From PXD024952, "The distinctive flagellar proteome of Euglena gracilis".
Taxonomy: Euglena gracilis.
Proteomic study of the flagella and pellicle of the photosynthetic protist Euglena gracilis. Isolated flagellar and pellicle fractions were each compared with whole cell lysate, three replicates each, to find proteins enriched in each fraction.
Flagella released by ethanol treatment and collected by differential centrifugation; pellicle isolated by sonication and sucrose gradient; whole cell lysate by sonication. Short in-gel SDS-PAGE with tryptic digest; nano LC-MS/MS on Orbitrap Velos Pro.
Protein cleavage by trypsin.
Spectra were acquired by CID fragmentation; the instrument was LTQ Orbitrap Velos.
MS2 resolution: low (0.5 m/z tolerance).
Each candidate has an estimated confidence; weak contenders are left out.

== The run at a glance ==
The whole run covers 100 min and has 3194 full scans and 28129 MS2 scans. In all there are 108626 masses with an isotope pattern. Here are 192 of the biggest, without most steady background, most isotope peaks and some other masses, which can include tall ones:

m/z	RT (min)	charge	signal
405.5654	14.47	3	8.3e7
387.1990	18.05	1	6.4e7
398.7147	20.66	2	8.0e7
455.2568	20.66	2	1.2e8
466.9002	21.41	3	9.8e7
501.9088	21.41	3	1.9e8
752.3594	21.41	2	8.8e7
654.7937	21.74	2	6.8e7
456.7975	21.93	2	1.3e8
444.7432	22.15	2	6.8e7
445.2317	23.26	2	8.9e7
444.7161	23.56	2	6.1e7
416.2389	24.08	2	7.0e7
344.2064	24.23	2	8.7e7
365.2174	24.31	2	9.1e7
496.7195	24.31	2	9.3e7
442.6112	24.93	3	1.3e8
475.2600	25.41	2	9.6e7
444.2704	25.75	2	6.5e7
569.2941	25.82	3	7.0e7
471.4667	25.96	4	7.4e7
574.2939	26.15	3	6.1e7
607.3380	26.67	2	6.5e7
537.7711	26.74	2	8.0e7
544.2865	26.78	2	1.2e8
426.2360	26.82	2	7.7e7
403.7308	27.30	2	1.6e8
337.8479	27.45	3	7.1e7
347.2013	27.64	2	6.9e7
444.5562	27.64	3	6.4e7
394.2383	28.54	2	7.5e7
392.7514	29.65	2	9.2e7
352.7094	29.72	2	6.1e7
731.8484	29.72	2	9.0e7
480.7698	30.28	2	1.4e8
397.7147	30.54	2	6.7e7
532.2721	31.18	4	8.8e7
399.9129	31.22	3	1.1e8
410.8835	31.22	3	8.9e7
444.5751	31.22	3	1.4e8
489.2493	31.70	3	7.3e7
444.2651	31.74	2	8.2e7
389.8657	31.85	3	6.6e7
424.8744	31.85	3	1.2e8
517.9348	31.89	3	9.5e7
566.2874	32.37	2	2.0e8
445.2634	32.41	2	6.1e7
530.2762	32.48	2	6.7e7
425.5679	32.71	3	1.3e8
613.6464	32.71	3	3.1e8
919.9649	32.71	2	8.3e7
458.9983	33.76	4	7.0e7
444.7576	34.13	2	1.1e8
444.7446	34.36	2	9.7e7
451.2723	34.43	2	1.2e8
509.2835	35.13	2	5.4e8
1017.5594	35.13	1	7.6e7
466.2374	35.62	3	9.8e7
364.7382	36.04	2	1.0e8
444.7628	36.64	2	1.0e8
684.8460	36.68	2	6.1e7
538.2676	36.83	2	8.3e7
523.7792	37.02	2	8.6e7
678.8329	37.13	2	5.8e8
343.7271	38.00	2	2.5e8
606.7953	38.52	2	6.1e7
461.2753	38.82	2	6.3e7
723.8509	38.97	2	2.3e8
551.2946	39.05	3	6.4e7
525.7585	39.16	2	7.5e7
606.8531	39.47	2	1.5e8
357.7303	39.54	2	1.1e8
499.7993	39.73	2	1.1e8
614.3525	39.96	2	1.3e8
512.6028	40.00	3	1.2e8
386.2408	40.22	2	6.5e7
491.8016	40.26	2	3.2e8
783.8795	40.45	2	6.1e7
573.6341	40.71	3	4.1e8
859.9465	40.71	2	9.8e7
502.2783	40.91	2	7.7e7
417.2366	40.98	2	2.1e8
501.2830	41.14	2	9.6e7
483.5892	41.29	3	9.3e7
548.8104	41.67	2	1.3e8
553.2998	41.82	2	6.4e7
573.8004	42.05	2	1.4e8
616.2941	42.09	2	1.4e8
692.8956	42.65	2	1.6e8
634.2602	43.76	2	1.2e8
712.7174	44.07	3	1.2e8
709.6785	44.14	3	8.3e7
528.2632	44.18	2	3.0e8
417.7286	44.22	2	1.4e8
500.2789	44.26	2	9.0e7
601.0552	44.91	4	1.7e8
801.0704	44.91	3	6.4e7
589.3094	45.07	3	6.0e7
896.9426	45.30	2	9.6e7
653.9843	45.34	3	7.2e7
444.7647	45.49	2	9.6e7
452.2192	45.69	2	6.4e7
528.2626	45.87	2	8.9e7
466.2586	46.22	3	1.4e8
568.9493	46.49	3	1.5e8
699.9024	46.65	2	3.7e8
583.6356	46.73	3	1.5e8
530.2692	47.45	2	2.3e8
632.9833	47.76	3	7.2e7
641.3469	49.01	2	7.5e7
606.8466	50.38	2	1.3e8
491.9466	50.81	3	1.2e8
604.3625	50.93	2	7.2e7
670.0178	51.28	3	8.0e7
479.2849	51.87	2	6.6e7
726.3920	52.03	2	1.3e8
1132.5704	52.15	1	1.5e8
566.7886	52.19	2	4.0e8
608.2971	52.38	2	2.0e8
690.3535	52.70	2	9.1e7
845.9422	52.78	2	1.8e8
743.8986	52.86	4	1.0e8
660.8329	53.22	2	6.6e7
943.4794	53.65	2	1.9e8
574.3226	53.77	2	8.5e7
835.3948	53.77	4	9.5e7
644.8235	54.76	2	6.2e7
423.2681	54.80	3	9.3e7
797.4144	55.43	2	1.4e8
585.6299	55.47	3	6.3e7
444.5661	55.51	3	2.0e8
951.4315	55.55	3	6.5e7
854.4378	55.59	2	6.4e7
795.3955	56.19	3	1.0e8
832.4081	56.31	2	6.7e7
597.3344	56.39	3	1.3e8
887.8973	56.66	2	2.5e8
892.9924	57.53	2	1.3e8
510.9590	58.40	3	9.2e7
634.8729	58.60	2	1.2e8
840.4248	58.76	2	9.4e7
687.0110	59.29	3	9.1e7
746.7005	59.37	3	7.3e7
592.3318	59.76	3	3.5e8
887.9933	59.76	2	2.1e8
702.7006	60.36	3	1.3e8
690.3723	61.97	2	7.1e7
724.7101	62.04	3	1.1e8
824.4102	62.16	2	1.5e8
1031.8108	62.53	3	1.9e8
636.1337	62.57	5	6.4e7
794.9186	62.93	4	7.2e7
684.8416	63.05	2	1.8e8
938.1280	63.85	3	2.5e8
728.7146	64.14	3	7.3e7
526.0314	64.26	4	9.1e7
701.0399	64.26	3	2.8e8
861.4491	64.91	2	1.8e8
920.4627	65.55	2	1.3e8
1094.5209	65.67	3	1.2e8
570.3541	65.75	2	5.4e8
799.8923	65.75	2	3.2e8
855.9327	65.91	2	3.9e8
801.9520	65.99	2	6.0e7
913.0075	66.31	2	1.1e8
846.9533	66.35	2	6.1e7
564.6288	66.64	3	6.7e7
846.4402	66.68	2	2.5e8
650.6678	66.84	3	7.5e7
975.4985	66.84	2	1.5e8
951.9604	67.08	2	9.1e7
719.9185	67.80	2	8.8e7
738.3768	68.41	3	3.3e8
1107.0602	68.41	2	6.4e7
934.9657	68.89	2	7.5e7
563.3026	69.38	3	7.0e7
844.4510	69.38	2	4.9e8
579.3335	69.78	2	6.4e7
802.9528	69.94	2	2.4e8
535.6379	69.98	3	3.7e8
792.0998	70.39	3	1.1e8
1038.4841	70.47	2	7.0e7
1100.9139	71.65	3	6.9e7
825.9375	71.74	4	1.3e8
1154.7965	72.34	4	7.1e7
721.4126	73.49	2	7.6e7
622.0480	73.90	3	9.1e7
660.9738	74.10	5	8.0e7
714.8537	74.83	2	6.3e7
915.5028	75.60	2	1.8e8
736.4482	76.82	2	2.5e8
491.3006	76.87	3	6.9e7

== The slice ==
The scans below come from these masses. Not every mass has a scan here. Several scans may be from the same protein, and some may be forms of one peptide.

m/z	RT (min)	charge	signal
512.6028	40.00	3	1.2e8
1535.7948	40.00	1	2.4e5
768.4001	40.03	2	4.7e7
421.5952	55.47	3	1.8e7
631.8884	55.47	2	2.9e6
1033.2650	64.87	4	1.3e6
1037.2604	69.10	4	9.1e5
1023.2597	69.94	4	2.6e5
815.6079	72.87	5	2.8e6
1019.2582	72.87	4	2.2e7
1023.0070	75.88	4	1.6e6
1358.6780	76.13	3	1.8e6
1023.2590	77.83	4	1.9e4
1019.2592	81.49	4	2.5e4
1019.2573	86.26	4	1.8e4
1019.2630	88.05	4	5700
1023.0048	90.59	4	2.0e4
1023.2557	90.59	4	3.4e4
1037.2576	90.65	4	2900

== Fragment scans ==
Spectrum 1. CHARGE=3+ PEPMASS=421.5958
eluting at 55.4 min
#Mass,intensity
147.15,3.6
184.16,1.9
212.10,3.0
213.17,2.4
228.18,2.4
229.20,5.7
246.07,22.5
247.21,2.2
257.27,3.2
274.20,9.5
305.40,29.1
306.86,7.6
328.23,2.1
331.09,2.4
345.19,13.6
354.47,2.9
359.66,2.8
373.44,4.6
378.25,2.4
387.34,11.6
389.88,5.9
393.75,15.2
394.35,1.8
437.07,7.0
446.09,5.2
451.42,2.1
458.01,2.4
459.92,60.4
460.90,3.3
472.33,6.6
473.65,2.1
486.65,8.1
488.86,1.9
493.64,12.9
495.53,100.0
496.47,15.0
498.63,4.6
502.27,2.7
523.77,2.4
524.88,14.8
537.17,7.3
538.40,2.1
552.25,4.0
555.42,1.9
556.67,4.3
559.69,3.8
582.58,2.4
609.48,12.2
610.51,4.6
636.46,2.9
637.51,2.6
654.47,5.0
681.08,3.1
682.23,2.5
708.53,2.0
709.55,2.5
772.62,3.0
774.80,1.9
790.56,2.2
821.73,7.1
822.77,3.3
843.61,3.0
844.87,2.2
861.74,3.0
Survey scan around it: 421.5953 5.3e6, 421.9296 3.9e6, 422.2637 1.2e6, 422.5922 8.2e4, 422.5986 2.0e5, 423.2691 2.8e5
Suggested sequence: C(+57.02)LAPLVHVLLK
Probability: 0.99
Runners-up: none found
Protein: Glyceraldehyde-3-phosphate dehydrogenase (gapC, Q43311, Euglena gracilis)
What each peak is:
ion	m/z
y1	147.15
y3	373.44
y4	472.33
y5	609.48
y5++	305.40
y6	708.53
y7	821.73
y8++	459.92
y9++	495.53
b2	274.20
b3	345.19
b5	555.42
b6	654.47
b6-H2O	636.46
b7-H2O++	387.34
b9-H2O++	493.64
a2	246.07
y5 13C	610.51
y7 13C	822.77

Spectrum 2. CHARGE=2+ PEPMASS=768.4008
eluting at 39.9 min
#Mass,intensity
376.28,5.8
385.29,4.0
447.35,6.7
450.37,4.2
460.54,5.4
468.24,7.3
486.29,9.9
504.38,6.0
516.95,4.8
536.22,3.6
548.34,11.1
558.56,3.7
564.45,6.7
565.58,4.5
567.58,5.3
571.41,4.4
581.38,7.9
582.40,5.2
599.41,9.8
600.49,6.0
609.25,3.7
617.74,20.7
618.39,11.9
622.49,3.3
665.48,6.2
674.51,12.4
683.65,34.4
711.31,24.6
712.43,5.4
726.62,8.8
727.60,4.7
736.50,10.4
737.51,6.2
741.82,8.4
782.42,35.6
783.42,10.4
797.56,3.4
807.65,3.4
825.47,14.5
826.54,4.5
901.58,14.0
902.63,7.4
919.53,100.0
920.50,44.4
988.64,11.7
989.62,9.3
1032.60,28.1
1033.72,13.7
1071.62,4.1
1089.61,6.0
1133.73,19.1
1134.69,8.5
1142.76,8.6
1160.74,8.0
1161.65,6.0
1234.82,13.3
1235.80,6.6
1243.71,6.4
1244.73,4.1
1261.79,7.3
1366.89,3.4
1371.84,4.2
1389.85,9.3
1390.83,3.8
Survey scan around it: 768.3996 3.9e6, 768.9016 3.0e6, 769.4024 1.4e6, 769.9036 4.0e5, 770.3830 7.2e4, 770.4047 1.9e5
Suggested sequence: GLMTTIHAYTATQK
Probability: 0.99
Runners-up: none found
Protein: Glyceraldehyde-3-phosphate dehydrogenase (gapC, Q43311, Euglena gracilis)
What each peak is:
ion	m/z
y3	376.28
y4	447.35
y5	548.34
y6	711.31
y7	782.42
y8	919.53
y8++	460.54
y9	1032.60
y9++	516.95
y10	1133.73
y10++	567.58
y11	1234.82
y12++	683.65
b5	504.38
b8	825.47
b9	988.64
b10	1089.61
b11	1160.74
b12	1261.79
b13	1389.85
y8-H2O	901.58
y12-H2O++	674.51
b4-H2O	385.29
b5-H2O	486.29
b6-H2O	599.41
b7-H2O	736.50
b10-H2O	1071.62
b11-H2O	1142.76
b12-H2O	1243.71
b13-H2O	1371.84
a8	797.56
y6 13C	712.43
b7-H2O 13C	737.51
y7 13C	783.42
b8 13C	826.54
y8 13C	920.50
b9 13C	989.62
y9 13C	1033.72
y10 13C	1134.69
b11 13C	1161.65
y11 13C	1235.80
b12-H2O 13C	1244.73
b13 13C	1390.83

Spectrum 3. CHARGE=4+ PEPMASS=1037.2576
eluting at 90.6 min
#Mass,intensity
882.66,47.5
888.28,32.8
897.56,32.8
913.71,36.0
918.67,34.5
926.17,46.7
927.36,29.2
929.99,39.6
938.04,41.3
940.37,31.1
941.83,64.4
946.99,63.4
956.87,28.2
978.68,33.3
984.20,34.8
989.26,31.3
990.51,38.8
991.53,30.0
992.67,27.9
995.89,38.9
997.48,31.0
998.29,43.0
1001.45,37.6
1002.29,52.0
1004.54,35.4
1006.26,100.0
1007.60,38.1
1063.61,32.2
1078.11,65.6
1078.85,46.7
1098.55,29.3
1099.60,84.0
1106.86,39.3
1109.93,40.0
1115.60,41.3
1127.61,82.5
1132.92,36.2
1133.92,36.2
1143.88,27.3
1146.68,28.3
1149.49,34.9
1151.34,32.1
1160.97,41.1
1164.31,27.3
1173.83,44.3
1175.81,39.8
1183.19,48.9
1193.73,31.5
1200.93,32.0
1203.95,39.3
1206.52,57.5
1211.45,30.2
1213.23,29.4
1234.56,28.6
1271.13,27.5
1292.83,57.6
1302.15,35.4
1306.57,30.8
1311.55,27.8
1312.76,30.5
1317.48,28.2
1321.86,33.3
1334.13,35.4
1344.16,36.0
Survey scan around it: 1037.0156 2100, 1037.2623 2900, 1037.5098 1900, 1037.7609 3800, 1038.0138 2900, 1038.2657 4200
Suggested sequence: no peptide assigned

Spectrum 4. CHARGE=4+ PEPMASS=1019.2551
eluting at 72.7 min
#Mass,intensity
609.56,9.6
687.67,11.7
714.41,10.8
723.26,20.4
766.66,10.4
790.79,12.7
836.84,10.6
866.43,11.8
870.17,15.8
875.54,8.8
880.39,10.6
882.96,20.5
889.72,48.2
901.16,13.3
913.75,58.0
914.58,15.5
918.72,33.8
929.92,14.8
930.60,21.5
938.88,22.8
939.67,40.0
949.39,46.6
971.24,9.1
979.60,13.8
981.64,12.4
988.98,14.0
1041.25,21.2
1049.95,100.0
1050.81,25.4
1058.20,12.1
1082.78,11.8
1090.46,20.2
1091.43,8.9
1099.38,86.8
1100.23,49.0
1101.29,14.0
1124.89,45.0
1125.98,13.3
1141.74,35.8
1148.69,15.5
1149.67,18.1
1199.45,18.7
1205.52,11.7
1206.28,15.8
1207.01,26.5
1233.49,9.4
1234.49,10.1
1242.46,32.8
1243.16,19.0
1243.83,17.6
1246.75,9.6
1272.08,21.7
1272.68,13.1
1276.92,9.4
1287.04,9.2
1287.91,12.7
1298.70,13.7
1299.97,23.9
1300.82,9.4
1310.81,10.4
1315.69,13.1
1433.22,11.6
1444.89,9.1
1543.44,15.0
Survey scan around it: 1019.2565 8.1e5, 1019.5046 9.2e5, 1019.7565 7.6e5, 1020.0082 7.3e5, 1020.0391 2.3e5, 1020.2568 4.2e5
Suggested sequence: TIVMGVN(+0.98)HTEYQASMDVVSNASC(+57.02)TTNC(+57.02)LAPLVHVLLK
Probability: 0.30
Runners-up: TIVMGVNHTEYQASMDVVSNASC(+57.02)TTN(+0.98)C(+57.02)LAPLVHVLLK [0.20]; TIVMGVNHTEYQASMDVVSN(+0.98)ASC(+57.02)TTNC(+57.02)LAPLVHVLLK [0.20]; TIVMGVNHTEYQ(+0.98)ASMDVVSNASC(+57.02)TTNC(+57.02)LAPLVHVLLK [0.15]
Protein: Glyceraldehyde-3-phosphate dehydrogenase (gapC, Q43311, Euglena gracilis)
What each peak is (first sequence):
ion	m/z
y5	609.56
y8	918.72
y15++	870.17
y16++	913.75
y17++	949.39
y19++	1049.95
y20++	1099.38
y21++	1148.69
y22++	1206.28
b11	1246.75
b16++	889.72
b17++	939.67
b18++	988.98
b21++	1124.89
b28++	1543.44

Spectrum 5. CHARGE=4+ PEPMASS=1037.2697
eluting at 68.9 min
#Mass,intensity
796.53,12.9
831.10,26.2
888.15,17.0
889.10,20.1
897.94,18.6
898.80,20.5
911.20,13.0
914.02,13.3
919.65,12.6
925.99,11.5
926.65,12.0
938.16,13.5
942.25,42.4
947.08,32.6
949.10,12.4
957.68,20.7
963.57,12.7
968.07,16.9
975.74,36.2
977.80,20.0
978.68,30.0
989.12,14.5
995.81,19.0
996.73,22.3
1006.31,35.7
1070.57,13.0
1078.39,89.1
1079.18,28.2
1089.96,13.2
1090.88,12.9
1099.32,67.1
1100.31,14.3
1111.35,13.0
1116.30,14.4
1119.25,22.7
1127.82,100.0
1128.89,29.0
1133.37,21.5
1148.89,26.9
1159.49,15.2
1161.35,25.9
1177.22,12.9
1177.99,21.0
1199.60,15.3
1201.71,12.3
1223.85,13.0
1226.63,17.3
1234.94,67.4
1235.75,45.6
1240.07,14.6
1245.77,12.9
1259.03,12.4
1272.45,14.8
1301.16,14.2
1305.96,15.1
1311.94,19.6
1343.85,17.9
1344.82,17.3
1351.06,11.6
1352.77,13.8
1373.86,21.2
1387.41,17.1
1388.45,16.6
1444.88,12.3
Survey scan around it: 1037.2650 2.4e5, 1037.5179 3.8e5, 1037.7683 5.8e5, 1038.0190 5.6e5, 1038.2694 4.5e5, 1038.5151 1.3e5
Suggested sequence: TIVMGVNHTEYQASM(+15.99)DVVSNASC(+57.02)TTNC(+57.02)LAPLVH(+57.02)VLLK
Probability: 0.20
Runners-up: TIVM(+15.99)GVNHTEYQASMDVVSNASC(+57.02)TTNC(+57.02)LAPLVH(+57.02)VLLK [0.15]
Protein: Glyceraldehyde-3-phosphate dehydrogenase (gapC, Q43311, Euglena gracilis), if the peptide is right
What each peak is (first sequence):
ion	m/z
y8	975.74
y16++	942.25
y19++	1078.39
y20++	1127.82
y21++	1177.22
y25++	1387.41
y29+++	1099.32
b17++	947.08
b18++	996.73
y22++ or y33+++	1234.94

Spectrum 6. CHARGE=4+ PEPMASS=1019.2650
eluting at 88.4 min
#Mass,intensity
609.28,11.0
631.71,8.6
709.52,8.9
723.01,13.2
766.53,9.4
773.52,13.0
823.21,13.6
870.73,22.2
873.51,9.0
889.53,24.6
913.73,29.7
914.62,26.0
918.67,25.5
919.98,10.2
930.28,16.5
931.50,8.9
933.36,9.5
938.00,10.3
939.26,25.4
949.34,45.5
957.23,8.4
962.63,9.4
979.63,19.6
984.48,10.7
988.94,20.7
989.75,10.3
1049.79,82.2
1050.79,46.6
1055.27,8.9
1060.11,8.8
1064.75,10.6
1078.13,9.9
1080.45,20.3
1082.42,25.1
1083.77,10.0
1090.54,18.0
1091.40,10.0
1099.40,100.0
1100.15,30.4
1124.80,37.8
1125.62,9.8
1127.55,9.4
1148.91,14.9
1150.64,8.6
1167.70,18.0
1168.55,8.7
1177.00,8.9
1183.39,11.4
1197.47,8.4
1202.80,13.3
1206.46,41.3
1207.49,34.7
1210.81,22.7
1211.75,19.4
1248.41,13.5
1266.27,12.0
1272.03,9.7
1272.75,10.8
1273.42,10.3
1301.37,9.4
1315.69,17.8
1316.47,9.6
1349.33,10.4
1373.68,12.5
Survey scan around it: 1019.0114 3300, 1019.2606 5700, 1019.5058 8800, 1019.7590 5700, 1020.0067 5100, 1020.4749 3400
Suggested sequence: TIVMGVNHTEYQASMDVVSN(+0.98)ASC(+57.02)TTNC(+57.02)LAPLVHVLLK
Probability: 0.45
Runners-up: TIVMGVNHTEYQASMDVVSNASC(+57.02)TTN(+0.98)C(+57.02)LAPLVHVLLK [0.35]; TIVMGVNHTEYQASMDVVSNASC(+57.02)TTNC(+57.02)LAPLVHVLLK via the M+1 peak [0.05]
Protein: Glyceraldehyde-3-phosphate dehydrogenase (gapC, Q43311, Euglena gracilis)
What each peak is (first sequence):
ion	m/z
y5	609.28
y8	918.67
y17++	949.34
y19++	1049.79
y20++	1099.40
y22++	1206.46
y24++	1315.69
b10	1082.42
b12	1373.68
b13++	723.01
b16++	889.53
b21++	1124.80
b14++ or y21+++	766.53

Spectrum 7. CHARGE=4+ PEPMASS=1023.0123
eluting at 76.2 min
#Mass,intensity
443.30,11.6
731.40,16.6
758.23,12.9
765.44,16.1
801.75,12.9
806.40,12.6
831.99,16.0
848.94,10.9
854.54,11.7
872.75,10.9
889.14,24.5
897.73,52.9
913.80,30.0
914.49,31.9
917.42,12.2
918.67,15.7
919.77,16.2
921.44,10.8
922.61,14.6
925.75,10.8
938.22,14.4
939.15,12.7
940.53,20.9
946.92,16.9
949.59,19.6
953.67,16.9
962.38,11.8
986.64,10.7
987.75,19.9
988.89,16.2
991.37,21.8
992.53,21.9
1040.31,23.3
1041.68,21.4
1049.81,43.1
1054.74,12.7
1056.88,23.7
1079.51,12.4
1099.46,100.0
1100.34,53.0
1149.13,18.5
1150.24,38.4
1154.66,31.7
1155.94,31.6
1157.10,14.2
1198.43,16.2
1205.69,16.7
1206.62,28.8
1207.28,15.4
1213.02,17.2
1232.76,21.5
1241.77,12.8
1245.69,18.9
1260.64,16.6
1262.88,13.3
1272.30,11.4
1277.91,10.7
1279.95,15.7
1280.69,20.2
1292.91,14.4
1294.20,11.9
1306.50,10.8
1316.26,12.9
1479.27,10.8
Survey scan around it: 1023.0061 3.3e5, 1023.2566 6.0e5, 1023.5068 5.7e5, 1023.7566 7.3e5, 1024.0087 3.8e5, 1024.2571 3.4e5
Suggested sequence: TIVM(+15.99)GVNHTEYQASMDVVSNASC(+57.02)TTNC(+57.02)LAPLVHVLLK
Probability: 0.70
Runners-up: TIVMGVNHTEYQASM(+15.99)DVVSNASC(+57.02)TTNC(+57.02)LAPLVHVLLK [0.20]
Protein: Glyceraldehyde-3-phosphate dehydrogenase (gapC, Q43311, Euglena gracilis)
What each peak is (first sequence):
ion	m/z
y8	918.67
y19++	1049.81
y20++	1099.46
b7	731.40
b16++	897.73
b17++	946.92
b19++	1040.31
y11-NH3	1245.69
b4-H2O	443.30
y22++ or b33+++	1206.62
y11 or y23-H2O++	1262.88
b24++ or y24-H2O++	1306.50

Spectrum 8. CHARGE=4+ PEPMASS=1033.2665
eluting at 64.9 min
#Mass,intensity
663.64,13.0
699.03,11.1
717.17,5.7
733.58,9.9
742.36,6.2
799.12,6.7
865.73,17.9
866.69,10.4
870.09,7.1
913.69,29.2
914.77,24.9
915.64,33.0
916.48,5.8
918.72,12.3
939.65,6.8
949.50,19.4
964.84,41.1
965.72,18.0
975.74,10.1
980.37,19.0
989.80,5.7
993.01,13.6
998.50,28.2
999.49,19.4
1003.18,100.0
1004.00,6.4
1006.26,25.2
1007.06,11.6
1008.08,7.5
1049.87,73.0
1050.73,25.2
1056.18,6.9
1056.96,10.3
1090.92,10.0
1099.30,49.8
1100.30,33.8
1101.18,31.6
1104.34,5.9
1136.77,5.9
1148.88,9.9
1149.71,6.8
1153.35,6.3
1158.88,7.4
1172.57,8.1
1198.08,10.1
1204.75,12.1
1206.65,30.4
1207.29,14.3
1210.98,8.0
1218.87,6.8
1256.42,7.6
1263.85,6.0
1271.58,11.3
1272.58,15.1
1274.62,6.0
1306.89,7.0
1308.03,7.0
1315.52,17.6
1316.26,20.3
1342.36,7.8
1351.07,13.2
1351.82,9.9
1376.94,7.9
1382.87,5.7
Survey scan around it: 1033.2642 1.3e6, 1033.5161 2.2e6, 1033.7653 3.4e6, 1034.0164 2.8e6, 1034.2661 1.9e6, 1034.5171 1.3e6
Suggested sequence: TIVMGVNH(+57.02)TEYQASMDVVSNASC(+57.02)TTNC(+57.02)LAPLVHVLLK
Probability: 0.15
Runners-up: TIVMGVNHTE(+57.02)YQASMDVVSNASC(+57.02)TTNC(+57.02)LAPLVHVLLK [0.10]; TIVM(+57.02)GVNHTEYQASMDVVSNASC(+57.02)TTNC(+57.02)LAPLVHVLLK [0.05]
Protein: Glyceraldehyde-3-phosphate dehydrogenase (gapC, Q43311, Euglena gracilis), if the peptide is right
What each peak is (first sequence):
ion	m/z
y8	918.72
y9	989.80
y12	1376.94
y15++	870.09
y16++	913.69
y18++	1006.26
y19++	1049.87
y20++	1099.30
y21++	1148.88
y23++	1271.58
y24++	1315.52
y25++	1351.07

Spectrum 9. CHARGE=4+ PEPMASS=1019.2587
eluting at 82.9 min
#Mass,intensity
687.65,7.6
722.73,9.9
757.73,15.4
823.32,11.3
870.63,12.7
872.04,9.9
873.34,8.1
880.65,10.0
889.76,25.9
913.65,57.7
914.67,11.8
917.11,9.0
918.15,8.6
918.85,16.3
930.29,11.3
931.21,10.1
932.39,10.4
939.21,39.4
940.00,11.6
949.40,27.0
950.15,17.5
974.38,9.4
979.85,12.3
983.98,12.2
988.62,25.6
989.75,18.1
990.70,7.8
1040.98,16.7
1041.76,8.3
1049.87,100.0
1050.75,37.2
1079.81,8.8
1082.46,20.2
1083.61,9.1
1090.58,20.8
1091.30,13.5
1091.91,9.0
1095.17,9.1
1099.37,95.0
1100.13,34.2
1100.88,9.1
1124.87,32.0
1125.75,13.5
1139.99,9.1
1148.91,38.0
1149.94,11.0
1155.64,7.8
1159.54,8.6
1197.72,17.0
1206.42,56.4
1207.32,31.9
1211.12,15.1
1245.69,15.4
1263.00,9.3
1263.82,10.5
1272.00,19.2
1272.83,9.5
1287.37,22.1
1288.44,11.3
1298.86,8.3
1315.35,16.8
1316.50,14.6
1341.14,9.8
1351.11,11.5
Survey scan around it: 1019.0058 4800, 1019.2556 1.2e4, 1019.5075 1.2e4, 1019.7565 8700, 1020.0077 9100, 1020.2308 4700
Suggested sequence: TIVMGVNHTEYQASMDVVSNASC(+57.02)TTN(+0.98)C(+57.02)LAPLVHVLLK
Probability: 0.45
Runners-up: TIVMGVNHTEYQASMDVVSN(+0.98)ASC(+57.02)TTNC(+57.02)LAPLVHVLLK [0.30]; TIVMGVNHTEYQASMDVVSNASC(+57.02)TTNC(+57.02)LAPLVHVLLK via the M+1 peak [0.10]
Protein: Glyceraldehyde-3-phosphate dehydrogenase (gapC, Q43311, Euglena gracilis)
What each peak is (first sequence):
ion	m/z
y8	918.85
y11	1263.00
y19++	1049.87
y20++	1099.37
y21++	1148.91
y22++	1206.42
b11	1245.69
b16++	889.76
b17++	939.21
b18++	988.62
b21++	1124.87
b24++	1298.86

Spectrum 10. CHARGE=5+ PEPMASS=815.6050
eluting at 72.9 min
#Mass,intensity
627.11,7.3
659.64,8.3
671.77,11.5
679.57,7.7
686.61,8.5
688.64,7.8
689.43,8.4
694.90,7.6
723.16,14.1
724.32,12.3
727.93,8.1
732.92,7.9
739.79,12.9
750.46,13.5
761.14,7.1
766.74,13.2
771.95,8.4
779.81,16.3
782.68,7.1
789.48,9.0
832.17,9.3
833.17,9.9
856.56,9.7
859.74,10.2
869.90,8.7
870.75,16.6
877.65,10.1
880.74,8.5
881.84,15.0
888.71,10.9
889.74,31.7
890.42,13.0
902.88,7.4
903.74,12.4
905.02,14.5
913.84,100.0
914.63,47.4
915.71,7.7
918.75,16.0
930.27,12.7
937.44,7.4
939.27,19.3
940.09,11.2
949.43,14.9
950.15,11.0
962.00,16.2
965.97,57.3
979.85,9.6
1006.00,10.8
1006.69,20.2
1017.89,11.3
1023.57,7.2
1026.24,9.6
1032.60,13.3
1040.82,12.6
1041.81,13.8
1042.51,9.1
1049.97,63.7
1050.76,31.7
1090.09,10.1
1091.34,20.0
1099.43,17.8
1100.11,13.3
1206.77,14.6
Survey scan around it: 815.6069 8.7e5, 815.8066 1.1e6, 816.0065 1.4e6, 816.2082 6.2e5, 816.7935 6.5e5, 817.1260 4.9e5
Suggested sequence: TIVMGVNHTEYQASMDVVSNASC(+57.02)TTN(+0.98)C(+57.02)LAPLVHVLLK
Probability: 0.40
Runners-up: TIVMGVN(+0.98)HTEYQASMDVVSNASC(+57.02)TTNC(+57.02)LAPLVHVLLK [0.15]; TIVMGVNHTEYQASMDVVSN(+0.98)ASC(+57.02)TTNC(+57.02)LAPLVHVLLK [0.10]; TIVMGVNHTEYQ(+0.98)ASMDVVSNASC(+57.02)TTNC(+57.02)LAPLVHVLLK [0.10]
Protein: Glyceraldehyde-3-phosphate dehydrogenase (gapC, Q43311, Euglena gracilis), if the peptide is right
What each peak is (first sequence):
ion	m/z
y8	918.75
y16++	913.84
y18++	1006.69
y19++	1049.97
y22++	1206.77
b15++	832.17
b16++	889.74

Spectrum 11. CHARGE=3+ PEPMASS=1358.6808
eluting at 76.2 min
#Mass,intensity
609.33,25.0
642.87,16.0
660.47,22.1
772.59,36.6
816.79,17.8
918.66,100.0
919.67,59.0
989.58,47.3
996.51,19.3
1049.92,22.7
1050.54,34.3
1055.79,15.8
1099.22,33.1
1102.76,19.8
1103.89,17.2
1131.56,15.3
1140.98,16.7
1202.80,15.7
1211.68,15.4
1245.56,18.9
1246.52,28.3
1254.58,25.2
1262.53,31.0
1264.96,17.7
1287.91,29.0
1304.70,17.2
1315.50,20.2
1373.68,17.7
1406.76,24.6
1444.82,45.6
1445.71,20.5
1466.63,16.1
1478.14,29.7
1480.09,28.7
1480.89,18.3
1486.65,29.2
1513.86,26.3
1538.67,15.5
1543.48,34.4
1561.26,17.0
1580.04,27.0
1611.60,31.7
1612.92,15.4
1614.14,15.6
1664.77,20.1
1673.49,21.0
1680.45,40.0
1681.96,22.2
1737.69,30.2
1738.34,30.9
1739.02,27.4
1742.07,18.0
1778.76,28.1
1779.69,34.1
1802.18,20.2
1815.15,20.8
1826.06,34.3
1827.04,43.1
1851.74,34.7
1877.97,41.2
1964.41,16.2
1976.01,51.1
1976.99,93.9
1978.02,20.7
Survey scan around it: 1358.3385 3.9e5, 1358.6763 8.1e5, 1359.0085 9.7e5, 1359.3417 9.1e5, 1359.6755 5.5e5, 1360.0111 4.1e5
Suggested sequence: TIVMGVNHTEYQASMDVVSNASC(+57.02)TTN(+0.98)C(+57.02)LAPLVHVLLK
Probability: 0.45
Runners-up: TIVMGVNHTEYQASMDVVSN(+0.98)ASC(+57.02)TTNC(+57.02)LAPLVHVLLK [0.20]; TIVMGVNHTEYQ(+0.98)ASMDVVSNASC(+57.02)TTNC(+57.02)LAPLVHVLLK [0.20]
Protein: Glyceraldehyde-3-phosphate dehydrogenase (gapC, Q43311, Euglena gracilis)
What each peak is (first sequence):
ion	m/z
y5	609.33
y8	918.66
y9	989.58
y10	1102.76
y11	1262.53
y14	1580.04
y16	1827.04
y19++	1049.92
y28++	1561.26
y29++	1611.60
y30++	1680.45
y31++	1737.69
y34+++	1254.58
b11	1245.56
b12	1373.68
b13	1444.82
b18	1976.01
b27++	1486.65
b28++	1543.48
b33++	1802.18
b34++	1851.74
b36++	1964.41
b14-H2O	1513.86
y8 13C	919.67
y10 13C	1103.89
b13 13C	1445.71

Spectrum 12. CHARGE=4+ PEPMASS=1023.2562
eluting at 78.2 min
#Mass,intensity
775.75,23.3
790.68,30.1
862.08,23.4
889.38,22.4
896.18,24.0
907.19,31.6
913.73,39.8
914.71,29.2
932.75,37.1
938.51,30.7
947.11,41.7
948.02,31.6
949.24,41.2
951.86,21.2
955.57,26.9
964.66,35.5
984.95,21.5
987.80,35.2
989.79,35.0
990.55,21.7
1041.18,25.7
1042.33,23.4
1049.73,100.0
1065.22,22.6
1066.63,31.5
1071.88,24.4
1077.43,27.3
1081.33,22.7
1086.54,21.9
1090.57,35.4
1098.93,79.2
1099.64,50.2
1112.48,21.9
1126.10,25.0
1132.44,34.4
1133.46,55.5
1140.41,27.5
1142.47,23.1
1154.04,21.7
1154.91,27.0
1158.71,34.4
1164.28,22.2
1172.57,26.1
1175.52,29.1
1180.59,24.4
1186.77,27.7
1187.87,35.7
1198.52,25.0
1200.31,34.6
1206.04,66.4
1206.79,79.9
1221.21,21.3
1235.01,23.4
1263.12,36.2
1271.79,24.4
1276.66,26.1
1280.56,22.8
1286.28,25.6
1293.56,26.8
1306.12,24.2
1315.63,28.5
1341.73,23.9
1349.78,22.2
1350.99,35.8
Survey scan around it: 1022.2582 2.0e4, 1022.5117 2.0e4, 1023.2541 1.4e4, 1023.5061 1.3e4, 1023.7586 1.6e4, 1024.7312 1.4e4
Suggested sequence: TIVM(+15.99)GVNHTEYQASMDVVSNASC(+57.02)TTN(+0.98)C(+57.02)LAPLVHVLLK
Probability: 0.30
Runners-up: TIVM(+15.99)GVNHTEYQASMDVVSN(+0.98)ASC(+57.02)TTNC(+57.02)LAPLVHVLLK [0.20]; TIVM(+15.99)GVN(+0.98)HTEYQASMDVVSNASC(+57.02)TTNC(+57.02)LAPLVHVLLK [0.15]; TIVM(+15.99)GVNHTEYQASMDVVSNASC(+57.02)TTNC(+57.02)LAPLVHVLLK via the M+1 peak [0.10]
Protein: Glyceraldehyde-3-phosphate dehydrogenase (gapC, Q43311, Euglena gracilis), if the peptide is right
What each peak is (first sequence):
ion	m/z
y9	989.79
y11	1263.12
y20++	1099.64
y22++	1206.79
b10	1098.93

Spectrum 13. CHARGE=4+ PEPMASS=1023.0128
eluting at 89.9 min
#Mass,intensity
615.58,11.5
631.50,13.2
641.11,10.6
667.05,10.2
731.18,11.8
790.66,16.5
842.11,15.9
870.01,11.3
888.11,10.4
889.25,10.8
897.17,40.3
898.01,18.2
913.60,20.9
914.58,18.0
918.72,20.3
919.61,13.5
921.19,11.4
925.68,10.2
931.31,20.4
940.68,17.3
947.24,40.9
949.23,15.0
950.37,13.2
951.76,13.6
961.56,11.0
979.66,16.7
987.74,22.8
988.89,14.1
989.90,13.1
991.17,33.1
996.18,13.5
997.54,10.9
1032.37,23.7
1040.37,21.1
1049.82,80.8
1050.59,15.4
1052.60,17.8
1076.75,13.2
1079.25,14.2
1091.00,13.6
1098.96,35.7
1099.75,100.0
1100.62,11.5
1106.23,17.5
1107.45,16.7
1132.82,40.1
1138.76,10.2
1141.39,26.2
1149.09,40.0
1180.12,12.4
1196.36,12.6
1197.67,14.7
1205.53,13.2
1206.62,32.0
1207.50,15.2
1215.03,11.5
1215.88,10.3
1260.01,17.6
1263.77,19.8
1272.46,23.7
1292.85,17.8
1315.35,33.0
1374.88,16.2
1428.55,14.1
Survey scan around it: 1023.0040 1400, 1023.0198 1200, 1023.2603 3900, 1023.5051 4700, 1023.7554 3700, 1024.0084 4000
Suggested sequence: TIVMGVNHTEYQASM(+15.99)DVVSNASC(+57.02)TTNC(+57.02)LAPLVHVLLK
Probability: 0.45
Runners-up: TIVM(+15.99)GVNHTEYQASMDVVSNASC(+57.02)TTNC(+57.02)LAPLVHVLLK [0.45]
Protein: Glyceraldehyde-3-phosphate dehydrogenase (gapC, Q43311, Euglena gracilis)
What each peak is (first sequence):
ion	m/z
y8	918.72
y16++	913.60
y19++	1049.82
y20++	1098.96
y21++	1149.09
b17++	947.24
b21++	1132.82
b36+++	1315.35
y17++ or y26+++	949.23
y22++ or b33+++	1206.62
y8 13C	919.61

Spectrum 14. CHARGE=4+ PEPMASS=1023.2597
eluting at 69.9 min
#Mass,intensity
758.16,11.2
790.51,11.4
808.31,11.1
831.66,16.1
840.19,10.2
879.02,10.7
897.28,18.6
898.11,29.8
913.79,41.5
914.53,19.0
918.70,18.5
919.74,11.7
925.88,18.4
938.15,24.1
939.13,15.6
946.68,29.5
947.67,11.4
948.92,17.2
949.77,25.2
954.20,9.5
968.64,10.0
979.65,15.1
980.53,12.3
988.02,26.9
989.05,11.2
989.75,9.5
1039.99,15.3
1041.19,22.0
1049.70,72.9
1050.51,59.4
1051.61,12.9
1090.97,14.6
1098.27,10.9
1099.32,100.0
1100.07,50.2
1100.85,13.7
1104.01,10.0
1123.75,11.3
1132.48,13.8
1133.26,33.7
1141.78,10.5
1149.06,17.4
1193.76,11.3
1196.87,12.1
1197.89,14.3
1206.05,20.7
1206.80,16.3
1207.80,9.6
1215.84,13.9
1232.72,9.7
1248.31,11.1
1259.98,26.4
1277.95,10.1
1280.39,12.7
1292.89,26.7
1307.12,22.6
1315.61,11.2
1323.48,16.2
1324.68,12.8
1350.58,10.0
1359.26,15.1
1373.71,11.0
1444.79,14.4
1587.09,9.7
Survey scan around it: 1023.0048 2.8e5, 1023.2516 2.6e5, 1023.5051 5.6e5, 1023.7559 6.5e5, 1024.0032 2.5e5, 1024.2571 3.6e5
Suggested sequence: TIVMGVNHTEYQASM(+15.99)DVVSNASC(+57.02)TTNC(+57.02)LAPLVHVLLK via the M+1 peak
Probability: 0.30
Runners-up: TIVMGVNHTEYQASM(+15.99)DVVSNASC(+57.02)TTN(+0.98)C(+57.02)LAPLVHVLLK [0.25]; TIVMGVNHTEYQASM(+15.99)DVVSN(+0.98)ASC(+57.02)TTNC(+57.02)LAPLVHVLLK [0.15]; TIVM(+15.99)GVNHTEYQASMDVVSN(+0.98)ASC(+57.02)TTNC(+57.02)LAPLVHVLLK [0.10]
Protein: Glyceraldehyde-3-phosphate dehydrogenase (gapC, Q43311, Euglena gracilis)
What each peak is (first sequence):
ion	m/z
y8	918.70
y9	989.75
y16++	913.79
y19++	1049.70
y20++	1099.32
y22++	1206.05
y24++	1323.48
b12	1373.71
b13	1444.79
b19++	1039.99
b21++	1132.48
y8 13C	919.74

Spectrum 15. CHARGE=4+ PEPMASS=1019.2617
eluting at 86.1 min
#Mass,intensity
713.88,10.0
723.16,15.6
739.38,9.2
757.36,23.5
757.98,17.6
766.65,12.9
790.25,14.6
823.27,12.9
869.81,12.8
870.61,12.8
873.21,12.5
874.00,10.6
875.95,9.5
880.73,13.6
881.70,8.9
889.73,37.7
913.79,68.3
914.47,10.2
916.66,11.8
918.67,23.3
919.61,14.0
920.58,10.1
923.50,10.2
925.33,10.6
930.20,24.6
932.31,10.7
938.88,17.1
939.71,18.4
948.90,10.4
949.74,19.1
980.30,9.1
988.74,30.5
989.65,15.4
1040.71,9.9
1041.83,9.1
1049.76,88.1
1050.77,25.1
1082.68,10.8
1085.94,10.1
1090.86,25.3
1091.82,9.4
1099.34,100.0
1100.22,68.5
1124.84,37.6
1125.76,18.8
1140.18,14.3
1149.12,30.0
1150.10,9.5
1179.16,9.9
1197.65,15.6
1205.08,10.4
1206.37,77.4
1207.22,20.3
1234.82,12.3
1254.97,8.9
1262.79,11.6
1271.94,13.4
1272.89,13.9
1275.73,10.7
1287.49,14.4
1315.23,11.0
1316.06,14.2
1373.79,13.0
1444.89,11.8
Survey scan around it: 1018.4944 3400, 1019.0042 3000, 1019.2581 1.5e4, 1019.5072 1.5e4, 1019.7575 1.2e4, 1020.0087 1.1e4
Suggested sequence: TIVMGVNHTEYQASMDVVSNASC(+57.02)TTNC(+57.02)LAPLVHVLLK via the M+1 peak
Probability: 0.50
Runners-up: TIVMGVNHTEYQASMDVVSN(+0.98)ASC(+57.02)TTNC(+57.02)LAPLVHVLLK [0.15]; TIVMGVNHTEYQASMDVVSNASC(+57.02)TTN(+0.98)C(+57.02)LAPLVHVLLK [0.10]
Protein: Glyceraldehyde-3-phosphate dehydrogenase (gapC, Q43311, Euglena gracilis), if the peptide is right
What each peak is (first sequence):
ion	m/z
y8	918.67
y11	1262.79
y16++	913.79
y19++	1049.76
y20++	1099.34
y22++	1206.37
y24++	1315.23
b10	1082.68
b12	1373.79
b16++	889.73
b18++	988.74
b21++	1124.84
y23++ or b35+++	1271.94
y8 13C	919.61

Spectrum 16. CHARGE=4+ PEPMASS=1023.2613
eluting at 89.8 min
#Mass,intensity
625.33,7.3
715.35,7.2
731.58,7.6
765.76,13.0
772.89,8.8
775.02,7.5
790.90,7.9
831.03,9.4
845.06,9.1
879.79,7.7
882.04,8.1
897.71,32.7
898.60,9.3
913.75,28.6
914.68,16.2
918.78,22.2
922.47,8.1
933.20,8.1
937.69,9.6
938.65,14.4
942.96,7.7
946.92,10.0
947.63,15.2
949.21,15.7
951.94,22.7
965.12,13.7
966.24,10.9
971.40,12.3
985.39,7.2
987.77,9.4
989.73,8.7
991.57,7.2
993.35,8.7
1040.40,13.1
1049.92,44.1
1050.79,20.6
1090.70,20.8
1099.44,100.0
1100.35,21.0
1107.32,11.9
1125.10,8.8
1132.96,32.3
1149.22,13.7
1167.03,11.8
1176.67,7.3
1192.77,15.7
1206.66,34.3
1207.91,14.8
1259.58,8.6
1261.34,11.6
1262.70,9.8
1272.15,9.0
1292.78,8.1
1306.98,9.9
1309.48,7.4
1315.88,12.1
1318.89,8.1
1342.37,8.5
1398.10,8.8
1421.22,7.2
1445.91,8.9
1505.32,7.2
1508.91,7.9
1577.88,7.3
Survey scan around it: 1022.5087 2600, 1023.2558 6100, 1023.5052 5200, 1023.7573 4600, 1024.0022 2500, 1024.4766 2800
Suggested sequence: TIVM(+15.99)GVNHTEYQASMDVVSN(+0.98)ASC(+57.02)TTNC(+57.02)LAPLVHVLLK
Probability: 0.75
Runners-up: TIVM(+15.99)GVNHTEYQASMDVVSNASC(+57.02)TTN(+0.98)C(+57.02)LAPLVHVLLK [0.15]
Protein: Glyceraldehyde-3-phosphate dehydrogenase (gapC, Q43311, Euglena gracilis)
What each peak is (first sequence):
ion	m/z
y8	918.78
y9	989.73
y11	1262.70
y16++	913.75
y17++	949.21
y19++	1049.92
y20++	1099.44
y21++	1149.22
y22++	1206.66
y23++	1272.15
y24++	1315.88
y35+++	1292.78
b16++	897.71
b17++	946.92
b19++	1040.40
b21++	1132.96
b22++	1176.67
b29-H2O++	1577.88
b24++ or y24-H2O++	1306.98

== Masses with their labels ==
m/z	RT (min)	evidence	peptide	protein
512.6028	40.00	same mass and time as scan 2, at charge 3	GLMTTIHAYTATQK	gapC
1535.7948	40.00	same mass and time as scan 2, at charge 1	GLMTTIHAYTATQK	gapC
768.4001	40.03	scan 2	GLMTTIHAYTATQK	gapC
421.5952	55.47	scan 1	C(+57.02)LAPLVHVLLK	gapC
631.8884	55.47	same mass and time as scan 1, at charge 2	C(+57.02)LAPLVHVLLK	gapC
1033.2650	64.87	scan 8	TIVMGVNH(+57.02)TEYQASMDVVSNASC(+57.02)TTNC(+57.02)LAPLVHVLLK (only a guess)	gapC, if the peptide is right
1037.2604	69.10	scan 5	TIVMGVNHTEYQASM(+15.99)DVVSNASC(+57.02)TTNC(+57.02)LAPLVH(+57.02)VLLK (only a guess)	gapC, if the peptide is right
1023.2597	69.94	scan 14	TIVMGVNHTEYQASM(+15.99)DVVSNASC(+57.02)TTNC(+57.02)LAPLVHVLLK via the M+1 peak (modification uncertain)	gapC
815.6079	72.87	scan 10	TIVMGVNHTEYQASMDVVSNASC(+57.02)TTN(+0.98)C(+57.02)LAPLVHVLLK (only a guess)	gapC, if the peptide is right
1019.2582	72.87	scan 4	TIVMGVN(+0.98)HTEYQASMDVVSNASC(+57.02)TTNC(+57.02)LAPLVHVLLK (site uncertain)	gapC
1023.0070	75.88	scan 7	TIVM(+15.99)GVNHTEYQASMDVVSNASC(+57.02)TTNC(+57.02)LAPLVHVLLK (site uncertain)	gapC
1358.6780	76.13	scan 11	TIVMGVNHTEYQASMDVVSNASC(+57.02)TTN(+0.98)C(+57.02)LAPLVHVLLK (site uncertain)	gapC
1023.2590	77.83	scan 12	TIVM(+15.99)GVNHTEYQASMDVVSNASC(+57.02)TTN(+0.98)C(+57.02)LAPLVHVLLK (only a guess)	gapC, if the peptide is right
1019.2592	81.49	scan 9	TIVMGVNHTEYQASMDVVSNASC(+57.02)TTN(+0.98)C(+57.02)LAPLVHVLLK (modification uncertain)	gapC
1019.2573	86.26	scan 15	TIVMGVNHTEYQASMDVVSNASC(+57.02)TTNC(+57.02)LAPLVHVLLK via the M+1 peak (uncertain)	gapC, if the peptide is right
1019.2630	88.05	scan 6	TIVMGVNHTEYQASMDVVSN(+0.98)ASC(+57.02)TTNC(+57.02)LAPLVHVLLK (modification uncertain)	gapC
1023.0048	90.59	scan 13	TIVMGVNHTEYQASM(+15.99)DVVSNASC(+57.02)TTNC(+57.02)LAPLVHVLLK (site uncertain)	gapC
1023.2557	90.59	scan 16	TIVM(+15.99)GVNHTEYQASMDVVSN(+0.98)ASC(+57.02)TTNC(+57.02)LAPLVHVLLK (site uncertain)	gapC
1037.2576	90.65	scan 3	unassigned	-

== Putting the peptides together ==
- Scans 1, 2, 4, 6, 7, 9, 11, 13, 14 and 16: 3 peptides of Glyceraldehyde-3-phosphate dehydrogenase (gapC, Q43311, Euglena gracilis). These scans cover residues 144-180 and 188-201 of its 353 residues. Scans 5, 8, 10, 12 and 15 may belong here too.